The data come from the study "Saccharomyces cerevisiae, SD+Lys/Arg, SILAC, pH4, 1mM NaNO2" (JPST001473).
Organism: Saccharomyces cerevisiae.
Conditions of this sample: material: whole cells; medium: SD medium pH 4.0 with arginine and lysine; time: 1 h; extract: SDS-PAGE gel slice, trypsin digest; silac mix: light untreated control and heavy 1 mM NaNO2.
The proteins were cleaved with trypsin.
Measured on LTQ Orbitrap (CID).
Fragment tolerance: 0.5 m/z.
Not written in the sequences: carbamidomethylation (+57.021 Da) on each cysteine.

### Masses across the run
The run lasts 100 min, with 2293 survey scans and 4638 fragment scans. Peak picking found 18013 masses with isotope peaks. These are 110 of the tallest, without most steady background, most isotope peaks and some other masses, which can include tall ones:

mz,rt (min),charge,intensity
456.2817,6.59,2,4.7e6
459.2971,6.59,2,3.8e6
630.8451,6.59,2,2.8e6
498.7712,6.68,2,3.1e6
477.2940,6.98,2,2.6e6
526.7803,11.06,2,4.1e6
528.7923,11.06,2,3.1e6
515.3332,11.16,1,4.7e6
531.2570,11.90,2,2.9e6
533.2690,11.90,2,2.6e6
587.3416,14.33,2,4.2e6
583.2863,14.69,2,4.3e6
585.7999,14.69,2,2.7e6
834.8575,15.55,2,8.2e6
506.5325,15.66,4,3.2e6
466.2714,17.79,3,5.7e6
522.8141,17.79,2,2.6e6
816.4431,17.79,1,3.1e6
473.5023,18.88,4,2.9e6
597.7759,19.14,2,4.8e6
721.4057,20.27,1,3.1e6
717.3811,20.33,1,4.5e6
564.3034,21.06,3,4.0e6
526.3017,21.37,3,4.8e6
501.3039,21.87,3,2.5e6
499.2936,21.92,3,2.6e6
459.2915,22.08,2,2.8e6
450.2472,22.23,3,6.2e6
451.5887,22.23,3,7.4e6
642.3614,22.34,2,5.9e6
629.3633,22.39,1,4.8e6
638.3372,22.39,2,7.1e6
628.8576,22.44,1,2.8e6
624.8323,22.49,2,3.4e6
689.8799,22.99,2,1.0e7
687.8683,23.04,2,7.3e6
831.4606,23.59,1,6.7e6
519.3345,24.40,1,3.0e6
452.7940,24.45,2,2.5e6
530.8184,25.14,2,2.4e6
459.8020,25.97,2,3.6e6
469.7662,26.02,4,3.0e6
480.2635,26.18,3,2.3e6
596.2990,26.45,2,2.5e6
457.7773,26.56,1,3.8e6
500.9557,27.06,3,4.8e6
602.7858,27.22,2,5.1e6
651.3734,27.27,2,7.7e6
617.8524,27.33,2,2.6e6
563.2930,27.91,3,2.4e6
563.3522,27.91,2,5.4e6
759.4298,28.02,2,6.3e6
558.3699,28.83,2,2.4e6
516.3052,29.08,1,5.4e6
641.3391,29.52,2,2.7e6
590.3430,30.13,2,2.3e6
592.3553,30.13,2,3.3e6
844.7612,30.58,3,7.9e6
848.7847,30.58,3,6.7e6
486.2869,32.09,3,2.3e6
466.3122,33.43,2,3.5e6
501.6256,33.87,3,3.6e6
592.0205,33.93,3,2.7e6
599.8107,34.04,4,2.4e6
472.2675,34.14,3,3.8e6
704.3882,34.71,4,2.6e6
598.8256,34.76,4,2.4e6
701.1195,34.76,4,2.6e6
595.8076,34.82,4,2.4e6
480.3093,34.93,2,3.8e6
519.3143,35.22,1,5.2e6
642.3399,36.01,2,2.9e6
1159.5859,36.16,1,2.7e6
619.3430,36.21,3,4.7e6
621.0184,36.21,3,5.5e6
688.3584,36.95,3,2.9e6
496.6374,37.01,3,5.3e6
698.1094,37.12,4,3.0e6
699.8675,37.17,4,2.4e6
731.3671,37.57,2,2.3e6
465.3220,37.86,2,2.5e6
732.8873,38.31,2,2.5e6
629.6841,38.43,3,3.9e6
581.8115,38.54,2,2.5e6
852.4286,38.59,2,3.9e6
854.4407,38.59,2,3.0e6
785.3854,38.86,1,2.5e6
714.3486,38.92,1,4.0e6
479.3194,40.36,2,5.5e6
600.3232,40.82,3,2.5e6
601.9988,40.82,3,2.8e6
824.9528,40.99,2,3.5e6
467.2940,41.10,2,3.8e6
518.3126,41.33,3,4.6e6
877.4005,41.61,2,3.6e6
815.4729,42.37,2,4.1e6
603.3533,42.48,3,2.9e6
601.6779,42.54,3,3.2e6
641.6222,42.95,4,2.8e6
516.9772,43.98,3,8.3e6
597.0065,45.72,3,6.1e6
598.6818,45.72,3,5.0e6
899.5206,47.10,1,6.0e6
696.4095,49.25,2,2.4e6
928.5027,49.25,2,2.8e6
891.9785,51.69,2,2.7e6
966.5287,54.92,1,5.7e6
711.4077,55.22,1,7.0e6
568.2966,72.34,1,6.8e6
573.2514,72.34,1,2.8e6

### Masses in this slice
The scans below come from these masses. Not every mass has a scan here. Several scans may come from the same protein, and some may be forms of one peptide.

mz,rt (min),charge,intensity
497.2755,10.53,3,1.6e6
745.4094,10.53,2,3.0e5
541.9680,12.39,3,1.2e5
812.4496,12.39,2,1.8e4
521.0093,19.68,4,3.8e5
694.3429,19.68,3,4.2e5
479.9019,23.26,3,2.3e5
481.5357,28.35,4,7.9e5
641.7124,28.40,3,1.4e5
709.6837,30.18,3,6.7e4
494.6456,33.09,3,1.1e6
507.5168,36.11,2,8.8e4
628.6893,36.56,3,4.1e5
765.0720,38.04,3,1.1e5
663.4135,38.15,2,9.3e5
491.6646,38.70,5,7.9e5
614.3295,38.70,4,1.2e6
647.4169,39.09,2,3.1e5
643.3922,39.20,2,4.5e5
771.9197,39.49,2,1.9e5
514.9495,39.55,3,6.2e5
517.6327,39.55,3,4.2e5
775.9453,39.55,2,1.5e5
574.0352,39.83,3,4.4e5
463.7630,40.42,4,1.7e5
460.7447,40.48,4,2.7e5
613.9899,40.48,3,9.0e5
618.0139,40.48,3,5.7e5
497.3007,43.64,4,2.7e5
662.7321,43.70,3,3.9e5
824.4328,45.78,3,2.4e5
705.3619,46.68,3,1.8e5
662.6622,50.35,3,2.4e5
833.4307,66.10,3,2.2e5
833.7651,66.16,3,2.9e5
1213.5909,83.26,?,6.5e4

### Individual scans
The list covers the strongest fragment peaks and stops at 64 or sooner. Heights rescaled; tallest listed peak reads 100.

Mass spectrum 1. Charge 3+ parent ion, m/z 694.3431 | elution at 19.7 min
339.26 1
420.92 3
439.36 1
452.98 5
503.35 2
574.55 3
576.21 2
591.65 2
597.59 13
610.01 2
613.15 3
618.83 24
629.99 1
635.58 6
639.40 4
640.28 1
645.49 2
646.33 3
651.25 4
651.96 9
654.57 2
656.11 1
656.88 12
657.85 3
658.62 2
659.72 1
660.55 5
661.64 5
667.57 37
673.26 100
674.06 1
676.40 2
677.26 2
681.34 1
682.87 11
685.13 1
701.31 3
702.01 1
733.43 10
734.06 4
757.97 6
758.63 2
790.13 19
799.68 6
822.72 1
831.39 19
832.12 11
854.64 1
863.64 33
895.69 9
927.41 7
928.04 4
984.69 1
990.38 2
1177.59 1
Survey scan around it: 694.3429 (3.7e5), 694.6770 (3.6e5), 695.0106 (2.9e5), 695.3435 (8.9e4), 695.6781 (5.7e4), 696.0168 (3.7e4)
Best candidate: INKM[+15.9949]LSCAGADRLQQGM[+15.9949]R
Confidence: 99%
From: Large ribosomal subunit protein uL16 (RPL10, P41805)
Peak identities:
- y7^2, 452.98
- y10^2, 574.55
- y13^2, 733.43
- y14^2, 790.13
- y15^2, 863.64
- y16^2, 927.41
- y16^3, 618.83
- y17^3, 656.88
- b12^2, 667.57

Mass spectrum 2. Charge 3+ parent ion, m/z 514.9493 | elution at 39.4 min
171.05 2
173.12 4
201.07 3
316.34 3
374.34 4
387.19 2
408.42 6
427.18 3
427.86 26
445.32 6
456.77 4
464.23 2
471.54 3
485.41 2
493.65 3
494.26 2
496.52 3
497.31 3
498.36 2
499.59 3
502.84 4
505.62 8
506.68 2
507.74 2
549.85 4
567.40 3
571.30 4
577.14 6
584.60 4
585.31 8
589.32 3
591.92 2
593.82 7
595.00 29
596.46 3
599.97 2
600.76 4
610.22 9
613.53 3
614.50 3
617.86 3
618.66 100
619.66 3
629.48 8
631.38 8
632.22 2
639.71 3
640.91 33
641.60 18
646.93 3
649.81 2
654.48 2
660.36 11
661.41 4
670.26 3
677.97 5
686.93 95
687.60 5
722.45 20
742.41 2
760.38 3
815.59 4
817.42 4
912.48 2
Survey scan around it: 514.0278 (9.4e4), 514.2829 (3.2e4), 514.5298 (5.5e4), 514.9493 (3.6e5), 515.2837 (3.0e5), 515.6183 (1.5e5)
Best candidate: VADAKQLGEWAGLGK
Confidence: 99%
From: Small ribosomal subunit protein eS12 (RPS12, P48589)
Peak identities:
- y4, 374.34
- y5, 445.32
- y6, 631.38
- y7, 760.38
- y8, 817.42
- y11^2, 593.82
- y12^2, 629.48
- y13^2, 686.93
- y14^2, 722.45
- b2, 171.05
- b5, 485.41
- b10^2, 549.85
- y6 isotope, 632.22

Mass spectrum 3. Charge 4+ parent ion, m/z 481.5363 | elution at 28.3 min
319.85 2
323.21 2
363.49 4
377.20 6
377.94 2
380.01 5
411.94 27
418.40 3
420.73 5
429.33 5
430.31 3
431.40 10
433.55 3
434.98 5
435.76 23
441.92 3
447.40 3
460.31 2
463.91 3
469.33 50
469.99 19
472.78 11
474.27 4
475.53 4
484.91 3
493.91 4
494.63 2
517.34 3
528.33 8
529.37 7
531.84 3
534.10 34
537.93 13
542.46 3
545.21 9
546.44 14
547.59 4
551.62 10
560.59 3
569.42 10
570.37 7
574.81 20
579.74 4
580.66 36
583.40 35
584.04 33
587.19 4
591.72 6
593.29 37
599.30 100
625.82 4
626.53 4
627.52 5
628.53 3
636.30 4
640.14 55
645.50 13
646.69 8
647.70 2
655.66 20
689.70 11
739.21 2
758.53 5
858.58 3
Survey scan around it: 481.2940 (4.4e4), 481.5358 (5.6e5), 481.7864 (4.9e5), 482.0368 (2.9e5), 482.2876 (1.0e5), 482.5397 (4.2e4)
Best candidate: ALPIRRDDEVLVVRGSK
Confidence: 99%
From: Large ribosomal subunit protein uL24B (RPL26B, P53221) (or a close relative)
Peak identities:
- y4, 447.40
- y5, 546.44
- y6, 645.50
- y7, 758.53
- y9^2, 493.91
- y15^3, 580.66
- b7^2, 411.94
- b8^2, 469.33
- b9^2, 534.10
- b10^2, 583.40
- b11^2, 640.14
- b12^2, 689.70
- b14^3, 545.21
- b16^3, 593.29
- y5-H2O, 528.33
- y10^2 or b5, 551.62
- y5 isotope, 547.59

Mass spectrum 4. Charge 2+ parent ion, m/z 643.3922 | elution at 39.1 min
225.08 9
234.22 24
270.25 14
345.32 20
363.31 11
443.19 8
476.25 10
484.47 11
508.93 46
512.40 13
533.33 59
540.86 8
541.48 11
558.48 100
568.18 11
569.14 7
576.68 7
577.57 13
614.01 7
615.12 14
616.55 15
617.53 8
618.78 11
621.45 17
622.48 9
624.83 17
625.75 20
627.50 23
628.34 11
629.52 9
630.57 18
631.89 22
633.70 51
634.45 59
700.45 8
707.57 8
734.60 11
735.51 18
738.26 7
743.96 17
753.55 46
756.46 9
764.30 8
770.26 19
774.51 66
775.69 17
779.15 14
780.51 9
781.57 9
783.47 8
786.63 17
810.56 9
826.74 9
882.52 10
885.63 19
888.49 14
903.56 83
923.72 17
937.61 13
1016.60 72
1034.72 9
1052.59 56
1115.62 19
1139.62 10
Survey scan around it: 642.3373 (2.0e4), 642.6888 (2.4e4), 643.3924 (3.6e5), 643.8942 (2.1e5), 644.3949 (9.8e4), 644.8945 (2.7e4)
Best candidate: GIVLEKLGIESK
Confidence: 99%
From: Small ribosomal subunit protein uS12A (RPS23A, P0CX29)
Peak identities:
- y2, 234.22
- y3, 363.31
- y4, 476.25
- y5, 533.33
- y7, 774.51
- y8, 903.56
- y9, 1016.60
- y9^2, 508.93
- y10, 1115.62
- y10^2, 558.48
- y11^2, 615.12
- b3, 270.25
- b5, 512.40
- b7, 753.55
- b8, 810.56
- b9, 923.72
- b10, 1052.59
- b11, 1139.62
- y7-H2O, 756.46
- b7-H2O, 735.51
- b10-H2O, 1034.72
- prec-H2O^2, 634.45
- y7 isotope, 775.69

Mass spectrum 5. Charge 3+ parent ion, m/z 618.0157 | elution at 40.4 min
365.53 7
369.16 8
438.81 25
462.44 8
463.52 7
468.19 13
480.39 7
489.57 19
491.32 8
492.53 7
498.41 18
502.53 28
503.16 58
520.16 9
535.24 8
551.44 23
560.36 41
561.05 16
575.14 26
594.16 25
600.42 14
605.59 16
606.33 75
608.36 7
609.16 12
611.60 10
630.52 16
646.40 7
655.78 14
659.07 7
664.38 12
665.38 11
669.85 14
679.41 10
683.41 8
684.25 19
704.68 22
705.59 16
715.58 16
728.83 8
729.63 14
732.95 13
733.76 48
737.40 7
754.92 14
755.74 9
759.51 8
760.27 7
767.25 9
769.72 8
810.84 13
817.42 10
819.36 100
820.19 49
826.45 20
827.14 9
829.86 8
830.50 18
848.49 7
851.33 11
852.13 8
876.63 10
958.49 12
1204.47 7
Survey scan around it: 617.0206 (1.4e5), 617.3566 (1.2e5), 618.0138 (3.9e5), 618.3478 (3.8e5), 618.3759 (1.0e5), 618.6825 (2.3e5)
Best candidate: EAGEVK[+4.0251]DDGAFVK[+4.0251]FLSK[+4.0251]
Confidence: 99%
From: Large ribosomal subunit protein uL16 (RPL10, P41805)
Peak identities:
- y4, 498.41
- y5, 630.52
- y6, 729.63
- y6^2, 365.53
- y7, 876.63
- y9^2, 503.16
- y10^2, 560.36
- y12^2, 684.25
- y13^2, 733.76
- y15^2, 826.45
- b8, 848.49
- b4-H2O, 369.16
- b5-H2O, 468.19
- b6-H2O, 600.42
- b8-H2O, 830.50
- b10-H2O, 958.49
- y10-H2O^2 or y15^3, 551.44

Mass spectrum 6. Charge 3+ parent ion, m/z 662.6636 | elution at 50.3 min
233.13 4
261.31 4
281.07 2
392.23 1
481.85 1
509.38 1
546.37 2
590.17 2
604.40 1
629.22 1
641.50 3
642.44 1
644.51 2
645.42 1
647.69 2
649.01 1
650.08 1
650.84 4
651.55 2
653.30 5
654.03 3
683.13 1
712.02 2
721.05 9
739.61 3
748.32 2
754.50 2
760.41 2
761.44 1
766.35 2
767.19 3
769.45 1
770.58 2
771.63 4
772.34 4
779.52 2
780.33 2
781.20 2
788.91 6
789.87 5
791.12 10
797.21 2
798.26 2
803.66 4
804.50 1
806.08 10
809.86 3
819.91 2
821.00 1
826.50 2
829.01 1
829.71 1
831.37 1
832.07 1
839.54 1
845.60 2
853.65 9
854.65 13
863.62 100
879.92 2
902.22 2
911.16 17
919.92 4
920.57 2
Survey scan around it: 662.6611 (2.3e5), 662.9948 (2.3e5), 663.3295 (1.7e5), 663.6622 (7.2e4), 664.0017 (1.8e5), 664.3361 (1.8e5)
Best candidate: FLDGIYVSHKGFIVEDM[+15.9949]
Confidence: 99%
From: Large ribosomal subunit protein uL6B (RPL9B, P51401)
Peak identities:
- y12^2, 721.05
- y14^2, 806.08
- y15^2, 863.62
- y16^2, 919.92
- b2, 261.31
- b13^2, 739.61
- b14^2, 788.91
- b15^2, 853.65
- y15-H2O^2, 854.65
- a2, 233.13
- b16^2 or y16-H2O^2, 911.16

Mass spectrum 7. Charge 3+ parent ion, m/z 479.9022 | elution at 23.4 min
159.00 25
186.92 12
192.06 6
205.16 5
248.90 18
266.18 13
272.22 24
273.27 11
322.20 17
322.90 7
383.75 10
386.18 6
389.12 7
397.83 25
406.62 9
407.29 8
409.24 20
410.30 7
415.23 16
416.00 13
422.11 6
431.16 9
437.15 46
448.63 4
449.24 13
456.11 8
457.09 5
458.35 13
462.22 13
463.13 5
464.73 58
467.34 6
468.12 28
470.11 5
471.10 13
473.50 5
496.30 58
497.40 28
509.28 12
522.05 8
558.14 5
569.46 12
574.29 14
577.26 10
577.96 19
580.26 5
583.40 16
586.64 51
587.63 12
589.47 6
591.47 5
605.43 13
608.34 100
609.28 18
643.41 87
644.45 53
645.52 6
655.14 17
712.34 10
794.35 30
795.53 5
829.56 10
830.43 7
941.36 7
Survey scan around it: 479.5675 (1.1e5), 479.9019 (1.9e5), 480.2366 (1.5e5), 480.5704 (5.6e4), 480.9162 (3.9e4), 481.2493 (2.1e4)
Best candidate: unidentified

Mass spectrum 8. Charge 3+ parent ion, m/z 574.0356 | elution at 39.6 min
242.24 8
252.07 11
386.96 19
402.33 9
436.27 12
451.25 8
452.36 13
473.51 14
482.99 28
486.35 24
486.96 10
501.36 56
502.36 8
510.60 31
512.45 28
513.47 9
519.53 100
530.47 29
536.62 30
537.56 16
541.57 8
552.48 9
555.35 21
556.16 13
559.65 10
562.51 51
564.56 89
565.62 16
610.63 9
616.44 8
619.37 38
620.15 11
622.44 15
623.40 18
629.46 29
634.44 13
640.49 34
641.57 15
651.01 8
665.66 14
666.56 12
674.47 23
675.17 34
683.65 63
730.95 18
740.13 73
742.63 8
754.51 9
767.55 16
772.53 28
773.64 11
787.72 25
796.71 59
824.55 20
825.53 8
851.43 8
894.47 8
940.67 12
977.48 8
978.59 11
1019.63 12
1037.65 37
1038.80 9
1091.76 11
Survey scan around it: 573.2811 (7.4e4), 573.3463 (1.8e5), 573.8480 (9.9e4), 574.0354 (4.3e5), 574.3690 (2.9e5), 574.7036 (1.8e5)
Best candidate: KLIQSLPPTLKVNRL
Confidence: 99%
From: Large ribosomal subunit protein eL38 (RPL38, P49167)
Peak identities:
- y3, 402.33
- y4, 501.36
- y5, 629.46
- y6, 742.63
- y8, 940.67
- y9, 1037.65
- y9^2, 519.53
- y11^2, 619.37
- y12^2, 683.65
- y13^2, 740.13
- y14^2, 796.71
- b2, 242.24
- b9, 978.59
- b10, 1091.76
- b12-H2O^2, 651.01
- b11^2 or y11-H2O^2, 610.63
- y4 isotope, 502.36
- y9 isotope, 1038.80

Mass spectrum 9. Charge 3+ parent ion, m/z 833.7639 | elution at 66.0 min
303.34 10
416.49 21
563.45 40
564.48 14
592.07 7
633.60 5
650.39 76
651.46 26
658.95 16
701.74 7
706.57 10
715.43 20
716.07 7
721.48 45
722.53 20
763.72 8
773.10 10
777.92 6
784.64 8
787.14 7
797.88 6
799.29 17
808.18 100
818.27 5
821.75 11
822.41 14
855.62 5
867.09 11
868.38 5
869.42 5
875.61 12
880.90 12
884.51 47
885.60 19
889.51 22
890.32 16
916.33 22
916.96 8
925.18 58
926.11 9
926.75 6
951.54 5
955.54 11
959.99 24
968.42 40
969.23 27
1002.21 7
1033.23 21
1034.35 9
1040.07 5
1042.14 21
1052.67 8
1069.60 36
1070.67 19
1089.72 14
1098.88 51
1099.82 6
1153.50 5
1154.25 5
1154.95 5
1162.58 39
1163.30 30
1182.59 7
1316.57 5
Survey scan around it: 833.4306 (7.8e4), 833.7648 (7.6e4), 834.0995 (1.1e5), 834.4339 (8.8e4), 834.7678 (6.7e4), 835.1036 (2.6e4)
Best candidate: AGVSVRDVAAQDFINAYASFLQR as its M+1 isotope
Confidence: 90%
From: Small ribosomal subunit protein eS19B (RPS19B, P07281)
Peak identities:
- y2, 303.34
- y4, 563.45
- y5, 650.39
- y6, 721.48
- y7, 884.51
- y8, 955.54
- y9, 1069.60
- y10, 1182.59
- y10^2, 592.07
- y13^2, 787.14
- y14^2, 822.41
- b9, 855.62
- b13, 1316.57
- b13^2, 658.95
- b14^2, 715.43
- b16^2, 808.18
- b17^2, 889.51
- b18^2, 925.18
- b19^2, 968.42
- b20^2, 1042.14
- b21^2, 1098.88
- b22^2, 1162.58
- y9-NH3, 1052.67
- y13-H2O^2, 777.92
- b14-H2O^2, 706.57
- b20-H2O^2, 1033.23
- b21-H2O^2, 1089.72
- y4 isotope, 564.48
- y5 isotope, 651.46
- y6 isotope, 722.53
- y7 isotope, 885.60
- y9 isotope, 1070.67

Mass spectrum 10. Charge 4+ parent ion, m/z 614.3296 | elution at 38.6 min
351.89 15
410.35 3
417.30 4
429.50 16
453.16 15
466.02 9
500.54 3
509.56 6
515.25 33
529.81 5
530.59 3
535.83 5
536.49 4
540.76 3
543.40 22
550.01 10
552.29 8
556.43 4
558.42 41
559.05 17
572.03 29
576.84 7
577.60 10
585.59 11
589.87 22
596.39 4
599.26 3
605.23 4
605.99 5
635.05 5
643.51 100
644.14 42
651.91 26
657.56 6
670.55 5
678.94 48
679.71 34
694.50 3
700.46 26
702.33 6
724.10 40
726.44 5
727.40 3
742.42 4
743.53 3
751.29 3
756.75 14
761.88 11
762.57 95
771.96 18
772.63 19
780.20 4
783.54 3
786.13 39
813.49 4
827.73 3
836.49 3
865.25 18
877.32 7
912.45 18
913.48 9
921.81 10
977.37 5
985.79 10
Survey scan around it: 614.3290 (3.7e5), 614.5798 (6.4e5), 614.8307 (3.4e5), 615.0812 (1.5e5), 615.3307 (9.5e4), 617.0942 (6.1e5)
Best candidate: VADAKQLGEWAGLGKIDREGNAR
Confidence: 99%
From: Small ribosomal subunit protein eS12 (RPS12, P48589)
Peak identities:
- y4, 417.30
- y6, 702.33
- y6^2, 351.89
- y8^2, 466.02
- y12^2, 643.51
- y12^3, 429.50
- y13^2, 678.94
- y13^3, 453.16
- y14^2, 771.96
- y14^3, 515.25
- y15^2, 836.49
- y16^2, 865.25
- y17^2, 921.81
- y18^2, 985.79
- y20^3, 724.10
- y22^3, 786.13
- b7, 726.44
- b8, 783.54
- b10^2, 550.01
- b11^2, 585.59
- y10^2 or y15^3, 558.42
- b7 isotope, 727.40

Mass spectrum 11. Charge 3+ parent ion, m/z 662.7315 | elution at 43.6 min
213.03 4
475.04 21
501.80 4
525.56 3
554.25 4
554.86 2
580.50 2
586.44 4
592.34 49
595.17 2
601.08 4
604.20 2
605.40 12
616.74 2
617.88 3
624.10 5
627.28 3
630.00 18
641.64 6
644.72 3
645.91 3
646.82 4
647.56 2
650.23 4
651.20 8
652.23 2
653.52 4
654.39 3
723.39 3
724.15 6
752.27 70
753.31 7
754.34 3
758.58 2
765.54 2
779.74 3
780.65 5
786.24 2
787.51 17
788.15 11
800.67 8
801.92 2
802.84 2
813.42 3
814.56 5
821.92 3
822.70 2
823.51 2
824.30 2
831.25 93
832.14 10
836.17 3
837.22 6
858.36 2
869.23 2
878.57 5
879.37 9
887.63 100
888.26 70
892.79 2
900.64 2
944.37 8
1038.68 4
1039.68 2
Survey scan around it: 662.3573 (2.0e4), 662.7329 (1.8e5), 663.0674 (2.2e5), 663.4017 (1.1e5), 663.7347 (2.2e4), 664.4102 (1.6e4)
Best candidate: VLLSAPLSKELRAQYGIK
Confidence: 99%
From: Large ribosomal subunit protein uL24B (RPL26B, P53221) (or a close relative)
Peak identities:
- y8^2, 475.04
- y13^2, 752.27
- y14^2, 787.51
- y15^2, 831.25
- y16^2, 887.63
- y16^3, 592.34
- y17^3, 630.00
- b2, 213.03
- b10, 1038.68
- y16-NH3^2, 879.37
- b10 isotope, 1039.68

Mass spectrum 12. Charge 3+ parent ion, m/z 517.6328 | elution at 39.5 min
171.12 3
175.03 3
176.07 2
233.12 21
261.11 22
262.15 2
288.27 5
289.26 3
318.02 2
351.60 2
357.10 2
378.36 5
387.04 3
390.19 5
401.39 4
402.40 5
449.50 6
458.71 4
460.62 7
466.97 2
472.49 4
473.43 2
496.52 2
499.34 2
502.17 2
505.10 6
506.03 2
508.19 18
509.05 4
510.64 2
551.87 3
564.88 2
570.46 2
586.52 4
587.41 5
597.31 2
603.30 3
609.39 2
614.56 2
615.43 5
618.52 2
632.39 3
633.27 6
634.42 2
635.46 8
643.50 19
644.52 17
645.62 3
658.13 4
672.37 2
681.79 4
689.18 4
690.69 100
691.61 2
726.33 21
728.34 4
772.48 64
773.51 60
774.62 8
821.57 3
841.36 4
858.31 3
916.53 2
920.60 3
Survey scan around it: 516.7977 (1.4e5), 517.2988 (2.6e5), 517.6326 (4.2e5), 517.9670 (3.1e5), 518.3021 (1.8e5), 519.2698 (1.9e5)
Compared with scan 2, this peptide measures about 8.05 Da heavier. Shared peaks include scan 2's b2. Shifted by that mass, divided by the ion's charge: that scan's y13^2 to 690.69, y14^2 to 726.33.
Best candidate: VADAK[+4.0251]QLGEWAGLGK[+4.0251]
Confidence: 99%
From: Small ribosomal subunit protein eS12 (RPS12, P48589)
Peak identities:
- y4, 378.36
- y5, 449.50
- y6, 635.46
- y8, 821.57
- y13^2, 690.69
- y14^2, 726.33
- b2, 171.12
- b9, 916.53
- b11^2, 587.41

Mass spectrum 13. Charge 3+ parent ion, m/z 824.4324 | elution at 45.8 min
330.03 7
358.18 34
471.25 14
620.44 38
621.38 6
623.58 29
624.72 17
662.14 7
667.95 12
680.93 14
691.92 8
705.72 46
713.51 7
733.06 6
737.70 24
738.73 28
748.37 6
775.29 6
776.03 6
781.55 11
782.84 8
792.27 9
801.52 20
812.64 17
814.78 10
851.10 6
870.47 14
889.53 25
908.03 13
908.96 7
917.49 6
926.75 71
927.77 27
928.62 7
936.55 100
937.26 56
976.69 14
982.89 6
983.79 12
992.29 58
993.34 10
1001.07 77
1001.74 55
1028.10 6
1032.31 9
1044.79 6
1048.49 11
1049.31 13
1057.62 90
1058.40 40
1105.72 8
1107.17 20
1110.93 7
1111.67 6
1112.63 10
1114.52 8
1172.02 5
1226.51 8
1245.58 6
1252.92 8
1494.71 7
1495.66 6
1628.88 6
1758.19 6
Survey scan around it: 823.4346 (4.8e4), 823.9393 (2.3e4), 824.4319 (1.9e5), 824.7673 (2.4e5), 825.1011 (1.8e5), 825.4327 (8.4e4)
Best candidate: [+42.0106]-SEVIEGNVKIDRISPGDGATFPK
Confidence: 99%
From: FK506-binding protein 1 (FPR1, P20081)
Peak identities:
- y6, 620.44
- y9, 889.53
- y10, 976.69
- y12, 1245.58
- y12^2, 623.58
- y13^2, 680.93
- y14^2, 737.70
- y15^2, 801.52
- y16^2, 851.10
- y17^2, 908.03
- y18^2, 936.55
- y19^2, 1001.07
- y19^3, 667.95
- y20^2, 1057.62
- y20^3, 705.72
- y21^2, 1107.17
- y21^3, 738.73
- y22^2, 1172.02
- y22^3, 781.55
- b3, 358.18
- b4, 471.25
- b8, 870.47
- b10, 1111.67
- b12^2, 691.92
- b13^2, 748.37
- b17^2, 926.75
- b21^2, 1114.52
- y19-H2O^2, 992.29
- b17-H2O^2, 917.49
- b20-H2O^2, 1032.31
- b21-H2O^2, 1105.72
- y6 isotope, 621.38

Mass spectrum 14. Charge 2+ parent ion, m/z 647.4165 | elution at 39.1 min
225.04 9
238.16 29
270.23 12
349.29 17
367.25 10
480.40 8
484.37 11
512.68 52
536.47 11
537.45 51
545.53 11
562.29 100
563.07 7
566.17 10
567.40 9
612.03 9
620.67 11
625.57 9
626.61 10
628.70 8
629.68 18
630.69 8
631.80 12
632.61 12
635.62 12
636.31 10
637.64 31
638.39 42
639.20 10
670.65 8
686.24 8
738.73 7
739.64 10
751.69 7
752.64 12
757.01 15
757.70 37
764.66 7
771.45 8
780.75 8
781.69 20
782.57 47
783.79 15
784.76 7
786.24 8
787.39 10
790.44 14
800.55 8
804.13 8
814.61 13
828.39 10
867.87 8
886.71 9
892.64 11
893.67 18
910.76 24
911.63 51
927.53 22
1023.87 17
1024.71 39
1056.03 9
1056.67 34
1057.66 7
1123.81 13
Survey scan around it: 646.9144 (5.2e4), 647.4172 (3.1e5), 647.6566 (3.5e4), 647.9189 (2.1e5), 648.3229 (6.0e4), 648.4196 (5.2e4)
Relative to scan 4, this peptide measures about 8.05 Da heavier. The peaks in common include scan 4's b3. Moved by the same mass, divided by the ion's charge: that scan's y7 to 782.57, y8 to 911.63, y9 to 1024.71, y10 to 1123.81, y10^2 to 562.29.
Best candidate: GIVLEK[+4.0251]LGIESK[+4.0251]
Confidence: 99%
From: Small ribosomal subunit protein uS12A (RPS23A, P0CX29)
Peak identities:
- y2, 238.16
- y3, 367.25
- y4, 480.40
- y5, 537.45
- y7, 782.57
- y8, 911.63
- y9, 1024.71
- y10, 1123.81
- y10^2, 562.29
- b3, 270.23
- b7, 757.70
- b8, 814.61
- b9, 927.53
- b10, 1056.67
- y3-H2O, 349.29
- y7-H2O, 764.66
- y8-H2O, 893.67
- b6-H2O, 626.61
- b7-H2O, 739.64
- a5, 484.37
- y9^2 or b5, 512.68
- prec-H2O^2, 638.39
- b10 isotope, 1057.66

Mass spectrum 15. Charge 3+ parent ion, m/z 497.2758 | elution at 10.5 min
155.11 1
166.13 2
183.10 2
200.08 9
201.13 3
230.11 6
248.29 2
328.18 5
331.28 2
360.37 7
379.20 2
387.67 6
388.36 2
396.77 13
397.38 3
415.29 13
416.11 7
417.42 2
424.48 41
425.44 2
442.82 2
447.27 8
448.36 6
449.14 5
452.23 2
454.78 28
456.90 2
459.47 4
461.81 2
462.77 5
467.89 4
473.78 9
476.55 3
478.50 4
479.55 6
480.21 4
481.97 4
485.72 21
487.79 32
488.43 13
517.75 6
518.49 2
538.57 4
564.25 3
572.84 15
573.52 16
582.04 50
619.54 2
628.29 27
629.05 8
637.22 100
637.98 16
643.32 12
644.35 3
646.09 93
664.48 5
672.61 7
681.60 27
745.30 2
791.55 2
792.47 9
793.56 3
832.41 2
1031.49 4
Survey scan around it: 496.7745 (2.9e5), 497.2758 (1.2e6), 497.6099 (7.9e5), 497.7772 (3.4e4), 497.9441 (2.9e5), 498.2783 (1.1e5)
Best candidate: AKQSLDVSSDRRK
Confidence: 98%
From: Large ribosomal subunit protein uL24B (RPL26B, P53221) (or a close relative)
Peak identities:
- y3^2, 230.11
- y5^2, 331.28
- y7^2, 424.48
- y8^2, 481.97
- y9^2, 538.57
- y10^2, 582.04
- y11^2, 646.09
- y12^3, 473.78
- b2, 200.08
- b3, 328.18
- b6, 643.32
- b10, 1031.49
- b11^3, 396.77
- b12^2, 672.61
- y10-H2O^2, 572.84
- b4 or b8^2, 415.29

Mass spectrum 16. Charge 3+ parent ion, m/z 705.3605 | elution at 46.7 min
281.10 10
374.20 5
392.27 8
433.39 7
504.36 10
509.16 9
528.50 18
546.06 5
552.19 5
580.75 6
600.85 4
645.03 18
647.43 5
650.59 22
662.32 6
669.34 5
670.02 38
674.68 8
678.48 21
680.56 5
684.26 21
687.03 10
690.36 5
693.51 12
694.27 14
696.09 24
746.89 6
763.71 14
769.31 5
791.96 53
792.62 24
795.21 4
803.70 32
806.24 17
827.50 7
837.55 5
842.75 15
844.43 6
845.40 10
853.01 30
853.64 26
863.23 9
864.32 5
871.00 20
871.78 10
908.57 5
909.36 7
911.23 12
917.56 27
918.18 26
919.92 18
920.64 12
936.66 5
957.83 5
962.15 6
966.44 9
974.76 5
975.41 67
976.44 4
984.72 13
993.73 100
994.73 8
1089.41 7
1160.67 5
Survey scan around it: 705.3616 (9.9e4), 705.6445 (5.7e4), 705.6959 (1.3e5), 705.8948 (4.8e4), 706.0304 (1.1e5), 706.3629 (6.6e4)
Against scan 6, this peptide measures about 128.09 Da heavier. The peaks in common include scan 6's y14^2, y15^2 and y16^2. Shifted by that mass, divided by the ion's charge: that scan's b13^2 to 803.70 (b14^2 here), b14^2 to 853.01 (b15^2 here), b15^2 to 917.56 (b16^2 here).
Best candidate: KFLDGIYVSHKGFIVEDM[+15.9949]
Confidence: 99%
From: Large ribosomal subunit protein uL6B (RPL9B, P51401)
Peak identities:
- y2, 281.10
- y4, 509.16
- y6, 769.31
- y14^2, 806.24
- y15^2, 863.23
- y16^2, 919.92
- y17^2, 993.73
- b4, 504.36
- b7, 837.55
- b8, 936.66
- b10, 1160.67
- b11^2, 645.03
- b13^2, 746.89
- b14^2, 803.70
- b15^2, 853.01
- b16^2, 917.56
- b17^2, 975.41
- b17^3, 650.59
- y17-H2O^2, 984.72

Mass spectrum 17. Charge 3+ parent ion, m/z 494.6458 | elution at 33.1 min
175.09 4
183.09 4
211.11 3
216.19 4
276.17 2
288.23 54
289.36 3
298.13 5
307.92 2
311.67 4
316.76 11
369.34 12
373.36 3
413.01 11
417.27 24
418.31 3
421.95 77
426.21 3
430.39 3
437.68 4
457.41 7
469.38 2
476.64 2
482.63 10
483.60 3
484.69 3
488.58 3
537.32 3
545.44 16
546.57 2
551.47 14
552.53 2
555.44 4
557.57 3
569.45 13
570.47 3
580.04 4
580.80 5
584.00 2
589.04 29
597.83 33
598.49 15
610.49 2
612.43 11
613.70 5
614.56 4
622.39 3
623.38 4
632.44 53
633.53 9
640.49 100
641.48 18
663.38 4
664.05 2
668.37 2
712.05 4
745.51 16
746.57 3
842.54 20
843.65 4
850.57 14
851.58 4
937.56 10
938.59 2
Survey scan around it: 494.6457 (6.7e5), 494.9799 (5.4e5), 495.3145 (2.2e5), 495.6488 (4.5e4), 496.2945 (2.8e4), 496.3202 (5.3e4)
Best candidate: RVLLSAPLSKELR
Confidence: 99%
From: Large ribosomal subunit protein uL24B (RPL26B, P53221) (or a close relative)
Peak identities:
- y1, 175.09
- y2, 288.23
- y3, 417.27
- y4, 545.44
- y5, 632.44
- y5^2, 316.76
- y6, 745.51
- y6^2, 373.36
- y7, 842.54
- y7^2, 421.95
- y8^2, 457.41
- y10^2, 557.57
- b5, 569.45
- b6, 640.49
- b8, 850.57
- b9, 937.56
- b9^2, 469.38
- b11^2, 597.83
- y7-H2O^2, 413.01
- b5-H2O, 551.47
- b11-H2O^2, 589.04
- b3 or b7^2, 369.34
- y3 isotope, 418.31
- y4 isotope, 546.57
- b5-H2O isotope, 552.53
- b5 isotope, 570.47
- y5 isotope, 633.53
- b6 isotope, 641.48
- y6 isotope, 746.57
- y7 isotope, 843.65
- b8 isotope, 851.58
- b9 isotope, 938.59

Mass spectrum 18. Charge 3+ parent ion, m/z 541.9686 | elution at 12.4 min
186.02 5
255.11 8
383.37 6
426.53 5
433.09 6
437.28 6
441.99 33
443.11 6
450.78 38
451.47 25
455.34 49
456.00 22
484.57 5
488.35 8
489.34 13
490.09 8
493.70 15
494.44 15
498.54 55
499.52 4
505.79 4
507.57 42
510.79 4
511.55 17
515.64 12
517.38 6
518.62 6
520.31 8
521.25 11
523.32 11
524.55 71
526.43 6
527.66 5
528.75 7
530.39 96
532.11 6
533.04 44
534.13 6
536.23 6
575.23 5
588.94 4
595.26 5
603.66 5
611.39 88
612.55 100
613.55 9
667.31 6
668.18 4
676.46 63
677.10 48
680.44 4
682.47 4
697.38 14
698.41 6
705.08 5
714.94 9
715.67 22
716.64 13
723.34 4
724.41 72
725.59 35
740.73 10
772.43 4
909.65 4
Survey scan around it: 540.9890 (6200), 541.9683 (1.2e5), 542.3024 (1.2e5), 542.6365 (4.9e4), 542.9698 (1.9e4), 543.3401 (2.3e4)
Best candidate: GSKKGQEGKISSVYR
Confidence: 99%
From: Large ribosomal subunit protein uL24B (RPL26B, P53221) (or a close relative)
Peak identities:
- y3, 437.28
- y4, 524.55
- y5, 611.39
- y6, 724.41
- y8, 909.65
- y8^2, 455.34
- y11^2, 612.55
- y12^2, 676.46
- y13^2, 740.73
- y13^3, 494.44
- y14^3, 523.32
- b7, 715.67
- b8, 772.43
- b9^2, 450.78
- b10^2, 507.57
- b4-H2O, 383.37
- b9-H2O^2, 441.99
- b10-H2O^2, 498.54
- b7 isotope, 716.64

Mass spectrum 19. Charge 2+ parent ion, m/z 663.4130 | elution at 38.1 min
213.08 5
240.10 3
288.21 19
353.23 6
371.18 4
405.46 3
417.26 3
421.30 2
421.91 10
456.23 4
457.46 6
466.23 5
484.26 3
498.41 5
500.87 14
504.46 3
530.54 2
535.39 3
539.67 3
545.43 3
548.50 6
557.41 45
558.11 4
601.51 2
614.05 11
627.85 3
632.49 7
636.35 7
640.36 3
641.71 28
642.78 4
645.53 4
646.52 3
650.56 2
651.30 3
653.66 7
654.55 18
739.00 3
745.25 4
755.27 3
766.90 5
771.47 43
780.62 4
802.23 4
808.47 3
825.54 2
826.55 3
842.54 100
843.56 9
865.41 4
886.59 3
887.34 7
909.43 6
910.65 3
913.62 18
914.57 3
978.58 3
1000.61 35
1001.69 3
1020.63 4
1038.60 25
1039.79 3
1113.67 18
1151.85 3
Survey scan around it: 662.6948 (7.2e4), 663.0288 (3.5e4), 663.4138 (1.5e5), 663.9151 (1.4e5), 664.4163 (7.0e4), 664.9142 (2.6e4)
Against scan 17, the neutral mass is about 156.10 Da lighter. The peaks in common include scan 17's y2, y3, y4, y5, y7, y7^2 and y10^2. Moved by the same mass: that scan's b6 to 484.26 (b5 here).
Best candidate: VLLSAPLSKELR
Confidence: 99%
From: Large ribosomal subunit protein uL24B (RPL26B, P53221) (or a close relative)
Peak identities:
- y2, 288.21
- y3, 417.26
- y4, 545.43
- y5, 632.49
- y7, 842.54
- y7^2, 421.91
- y8, 913.62
- y9, 1000.61
- y9^2, 500.87
- y10, 1113.67
- y10^2, 557.41
- y11^2, 614.05
- b2, 213.08
- b5, 484.26
- b10, 1038.60
- b11, 1151.85
- y7-NH3, 825.54
- b5-H2O, 466.23
- b10-H2O, 1020.63
- prec-H2O^2, 654.55
- y7 isotope, 843.56
- y8 isotope, 914.57
- y9 isotope, 1001.69
- b10 isotope, 1039.79

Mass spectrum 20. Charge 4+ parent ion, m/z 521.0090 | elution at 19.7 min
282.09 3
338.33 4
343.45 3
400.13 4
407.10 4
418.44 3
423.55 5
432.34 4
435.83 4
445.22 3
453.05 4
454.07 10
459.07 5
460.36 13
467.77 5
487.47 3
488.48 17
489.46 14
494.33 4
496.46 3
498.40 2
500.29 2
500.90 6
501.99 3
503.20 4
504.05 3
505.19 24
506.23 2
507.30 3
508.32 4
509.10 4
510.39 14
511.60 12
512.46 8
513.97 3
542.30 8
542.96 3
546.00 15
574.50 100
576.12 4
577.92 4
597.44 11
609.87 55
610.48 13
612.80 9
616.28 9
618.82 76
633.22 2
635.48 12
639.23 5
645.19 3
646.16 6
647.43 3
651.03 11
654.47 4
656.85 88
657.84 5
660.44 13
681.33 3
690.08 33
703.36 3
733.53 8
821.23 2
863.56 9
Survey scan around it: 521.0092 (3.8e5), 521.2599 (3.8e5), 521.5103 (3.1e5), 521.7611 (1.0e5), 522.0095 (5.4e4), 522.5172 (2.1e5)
The same neutral mass as scan 1, in a different charge state and at about the same time. The peaks in common include scan 1's y10^2, y13^2, y16^3 and y17^3.
Best candidate: INKM[+15.9949]LSCAGADRLQQGM[+15.9949]R
Confidence: 99%
From: Large ribosomal subunit protein uL16 (RPL10, P41805)
Peak identities:
- y4, 507.30
- y5, 635.48
- y8^2, 510.39
- y9^2, 546.00
- y10^2, 574.50
- y11^2, 609.87
- y12^2, 690.08
- y12^3, 460.36
- y13^2, 733.53
- y16^3, 618.82
- y17^3, 656.85
- b5, 616.28
- b6, 703.36
- b3-H2O, 338.33
- b7 or y15^2, 863.56

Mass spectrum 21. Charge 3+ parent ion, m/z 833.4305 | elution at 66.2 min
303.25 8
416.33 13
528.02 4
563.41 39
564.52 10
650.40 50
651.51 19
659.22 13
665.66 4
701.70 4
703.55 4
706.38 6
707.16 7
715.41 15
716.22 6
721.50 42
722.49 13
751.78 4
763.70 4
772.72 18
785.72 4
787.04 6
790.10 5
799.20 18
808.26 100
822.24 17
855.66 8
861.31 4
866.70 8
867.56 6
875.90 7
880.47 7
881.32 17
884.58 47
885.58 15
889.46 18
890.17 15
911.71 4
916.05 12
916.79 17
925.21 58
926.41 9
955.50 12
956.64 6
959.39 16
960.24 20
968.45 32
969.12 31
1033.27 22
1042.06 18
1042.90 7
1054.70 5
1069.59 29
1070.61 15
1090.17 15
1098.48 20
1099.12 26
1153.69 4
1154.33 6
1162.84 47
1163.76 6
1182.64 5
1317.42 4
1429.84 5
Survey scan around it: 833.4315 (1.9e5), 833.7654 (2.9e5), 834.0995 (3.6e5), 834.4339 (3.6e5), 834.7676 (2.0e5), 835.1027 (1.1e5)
Best candidate: AGVSVRDVAAQDFINAYASFLQR
Confidence: 99%
From: Small ribosomal subunit protein eS19B (RPS19B, P07281)
Peak identities:
- y2, 303.25
- y3, 416.33
- y4, 563.41
- y5, 650.40
- y6, 721.50
- y7, 884.58
- y8, 955.50
- y9, 1069.59
- y10, 1182.64
- y11^2, 665.66
- y13^2, 787.04
- b9, 855.66
- b11, 1054.70
- b11^2, 528.02
- b13^2, 659.22
- b14, 1429.84
- b14^2, 715.41
- b15^2, 772.72
- b16^2, 808.26
- b17^2, 889.46
- b18^2, 925.21
- b19^2, 968.45
- b20^2, 1042.06
- b21^2, 1098.48
- b22^2, 1162.84
- y6-H2O, 703.55
- b16-H2O^2, 799.20
- b17-H2O^2, 880.47
- b18-H2O^2, 916.05
- b20-H2O^2, 1033.27
- b22-H2O^2, 1153.69
- y4 isotope, 564.52
- y5 isotope, 651.51
- y6 isotope, 722.49
- y7 isotope, 885.58
- y8 isotope, 956.64
- y9 isotope, 1070.61

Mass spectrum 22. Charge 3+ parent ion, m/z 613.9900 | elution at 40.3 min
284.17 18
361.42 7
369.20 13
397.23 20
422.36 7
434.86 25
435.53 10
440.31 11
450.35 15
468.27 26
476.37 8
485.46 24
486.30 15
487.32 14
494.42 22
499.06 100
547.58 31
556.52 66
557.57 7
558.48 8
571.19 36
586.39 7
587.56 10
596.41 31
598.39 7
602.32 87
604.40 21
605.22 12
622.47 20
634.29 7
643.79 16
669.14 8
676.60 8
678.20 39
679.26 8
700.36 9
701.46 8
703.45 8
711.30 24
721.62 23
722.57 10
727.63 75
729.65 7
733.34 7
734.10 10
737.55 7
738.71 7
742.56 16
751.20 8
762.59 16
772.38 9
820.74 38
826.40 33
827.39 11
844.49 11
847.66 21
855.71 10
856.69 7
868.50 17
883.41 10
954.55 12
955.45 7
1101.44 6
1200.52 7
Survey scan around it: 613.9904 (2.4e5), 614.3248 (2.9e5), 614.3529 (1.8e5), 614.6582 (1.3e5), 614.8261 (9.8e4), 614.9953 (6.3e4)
Against scan 5, this peptide measures about 12.08 Da lighter. Moved by the same mass, divided by the ion's charge: scan 5's y12^2 to 678.20, y13^2 to 727.63, y15^2 to 820.74.
Best candidate: EAGEVKDDGAFVKFLSK
Confidence: 99%
From: Large ribosomal subunit protein uL16 (RPL10, P41805)
Peak identities:
- y4, 494.42
- y5, 622.47
- y6, 721.62
- y6^2, 361.42
- y7, 868.50
- y7^2, 434.86
- y9^2, 499.06
- y10^2, 556.52
- y12^2, 678.20
- y13^2, 727.63
- y13^3, 485.46
- y15^2, 820.74
- y16^3, 571.19
- b7, 729.65
- b8, 844.49
- b16^2, 847.66
- y4-H2O, 476.37
- y5-H2O, 604.40
- y6-H2O, 703.45
- y12-H2O^2, 669.14
- b4-H2O, 369.20
- b5-H2O, 468.27
- b6-H2O, 596.41
- b8-H2O, 826.40
- b9-H2O, 883.41
- b10-H2O, 954.55
- a6, 586.39
- y15^3 or y10-H2O^2, 547.58
- y6 isotope, 722.57
- b8-H2O isotope, 827.39

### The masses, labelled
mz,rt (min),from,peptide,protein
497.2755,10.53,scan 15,AKQSLDVSSDRRK,RPL26B (or a close relative)
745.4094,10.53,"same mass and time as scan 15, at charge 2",AKQSLDVSSDRRK,RPL26B (or a close relative)
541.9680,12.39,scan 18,GSKKGQEGKISSVYR,RPL26B (or a close relative)
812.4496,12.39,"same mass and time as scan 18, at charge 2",GSKKGQEGKISSVYR,RPL26B (or a close relative)
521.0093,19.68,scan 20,INKM[+15.9949]LSCAGADRLQQGM[+15.9949]R,RPL10
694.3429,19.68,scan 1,INKM[+15.9949]LSCAGADRLQQGM[+15.9949]R,RPL10
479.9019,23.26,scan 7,unknown,-
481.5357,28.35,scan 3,ALPIRRDDEVLVVRGSK,RPL26B (or a close relative)
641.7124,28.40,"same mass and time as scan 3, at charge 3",ALPIRRDDEVLVVRGSK,RPL26B (or a close relative)
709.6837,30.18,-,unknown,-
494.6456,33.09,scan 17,RVLLSAPLSKELR,RPL26B (or a close relative)
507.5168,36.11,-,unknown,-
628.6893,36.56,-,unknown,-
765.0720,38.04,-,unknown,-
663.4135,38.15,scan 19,VLLSAPLSKELR,RPL26B (or a close relative)
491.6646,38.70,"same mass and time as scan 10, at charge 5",VADAKQLGEWAGLGKIDREGNAR,RPS12
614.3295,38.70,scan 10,VADAKQLGEWAGLGKIDREGNAR,RPS12
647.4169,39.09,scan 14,GIVLEK[+4.0251]LGIESK[+4.0251],RPS23A
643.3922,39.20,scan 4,GIVLEKLGIESK,RPS23A
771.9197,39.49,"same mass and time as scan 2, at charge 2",VADAKQLGEWAGLGK,RPS12
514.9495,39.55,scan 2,VADAKQLGEWAGLGK,RPS12
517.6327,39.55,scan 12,VADAK[+4.0251]QLGEWAGLGK[+4.0251],RPS12
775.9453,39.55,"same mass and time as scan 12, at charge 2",VADAK[+4.0251]QLGEWAGLGK[+4.0251],RPS12
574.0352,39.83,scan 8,KLIQSLPPTLKVNRL,RPL38
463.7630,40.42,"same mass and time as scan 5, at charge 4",EAGEVK[+4.0251]DDGAFVK[+4.0251]FLSK[+4.0251],RPL10
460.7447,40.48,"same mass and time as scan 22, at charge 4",EAGEVKDDGAFVKFLSK,RPL10
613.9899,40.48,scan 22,EAGEVKDDGAFVKFLSK,RPL10
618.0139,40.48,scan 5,EAGEVK[+4.0251]DDGAFVK[+4.0251]FLSK[+4.0251],RPL10
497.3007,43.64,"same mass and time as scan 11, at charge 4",VLLSAPLSKELRAQYGIK,RPL26B (or a close relative)
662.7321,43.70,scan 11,VLLSAPLSKELRAQYGIK,RPL26B (or a close relative)
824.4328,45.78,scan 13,[+42.0106]-SEVIEGNVKIDRISPGDGATFPK,FPR1
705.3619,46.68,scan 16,KFLDGIYVSHKGFIVEDM[+15.9949],RPL9B
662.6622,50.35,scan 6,FLDGIYVSHKGFIVEDM[+15.9949],RPL9B
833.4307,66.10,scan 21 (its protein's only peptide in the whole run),AGVSVRDVAAQDFINAYASFLQR,RPS19B (rests on one peptide)
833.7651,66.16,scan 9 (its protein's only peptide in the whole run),AGVSVRDVAAQDFINAYASFLQR as its M+1 isotope,RPS19B (rests on one peptide)
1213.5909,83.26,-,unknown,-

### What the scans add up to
- Scans 1, 5, 20 and 22: 2 peptides of Large ribosomal subunit protein uL16 (RPL10, P41805). These scans cover residues 99-116 and 186-202 of its 221 residues.
- Scans 2, 10 and 12: 2 peptides of Small ribosomal subunit protein eS12 (RPS12, P48589). These scans cover residues 91-113 of its 143 residues.
- Scans 3, 11, 15, 17, 18 and 19: 6 peptides of Large ribosomal subunit protein uL24B (RPL26B, P53221). These scans cover residues 2-14 and 28-75 of its 127 residues. Each could also come from a close relative.
- Scans 6 and 16: 2 peptides of Large ribosomal subunit protein uL6B (RPL9B, P51401). These scans cover residues 174-191 of its 191 residues.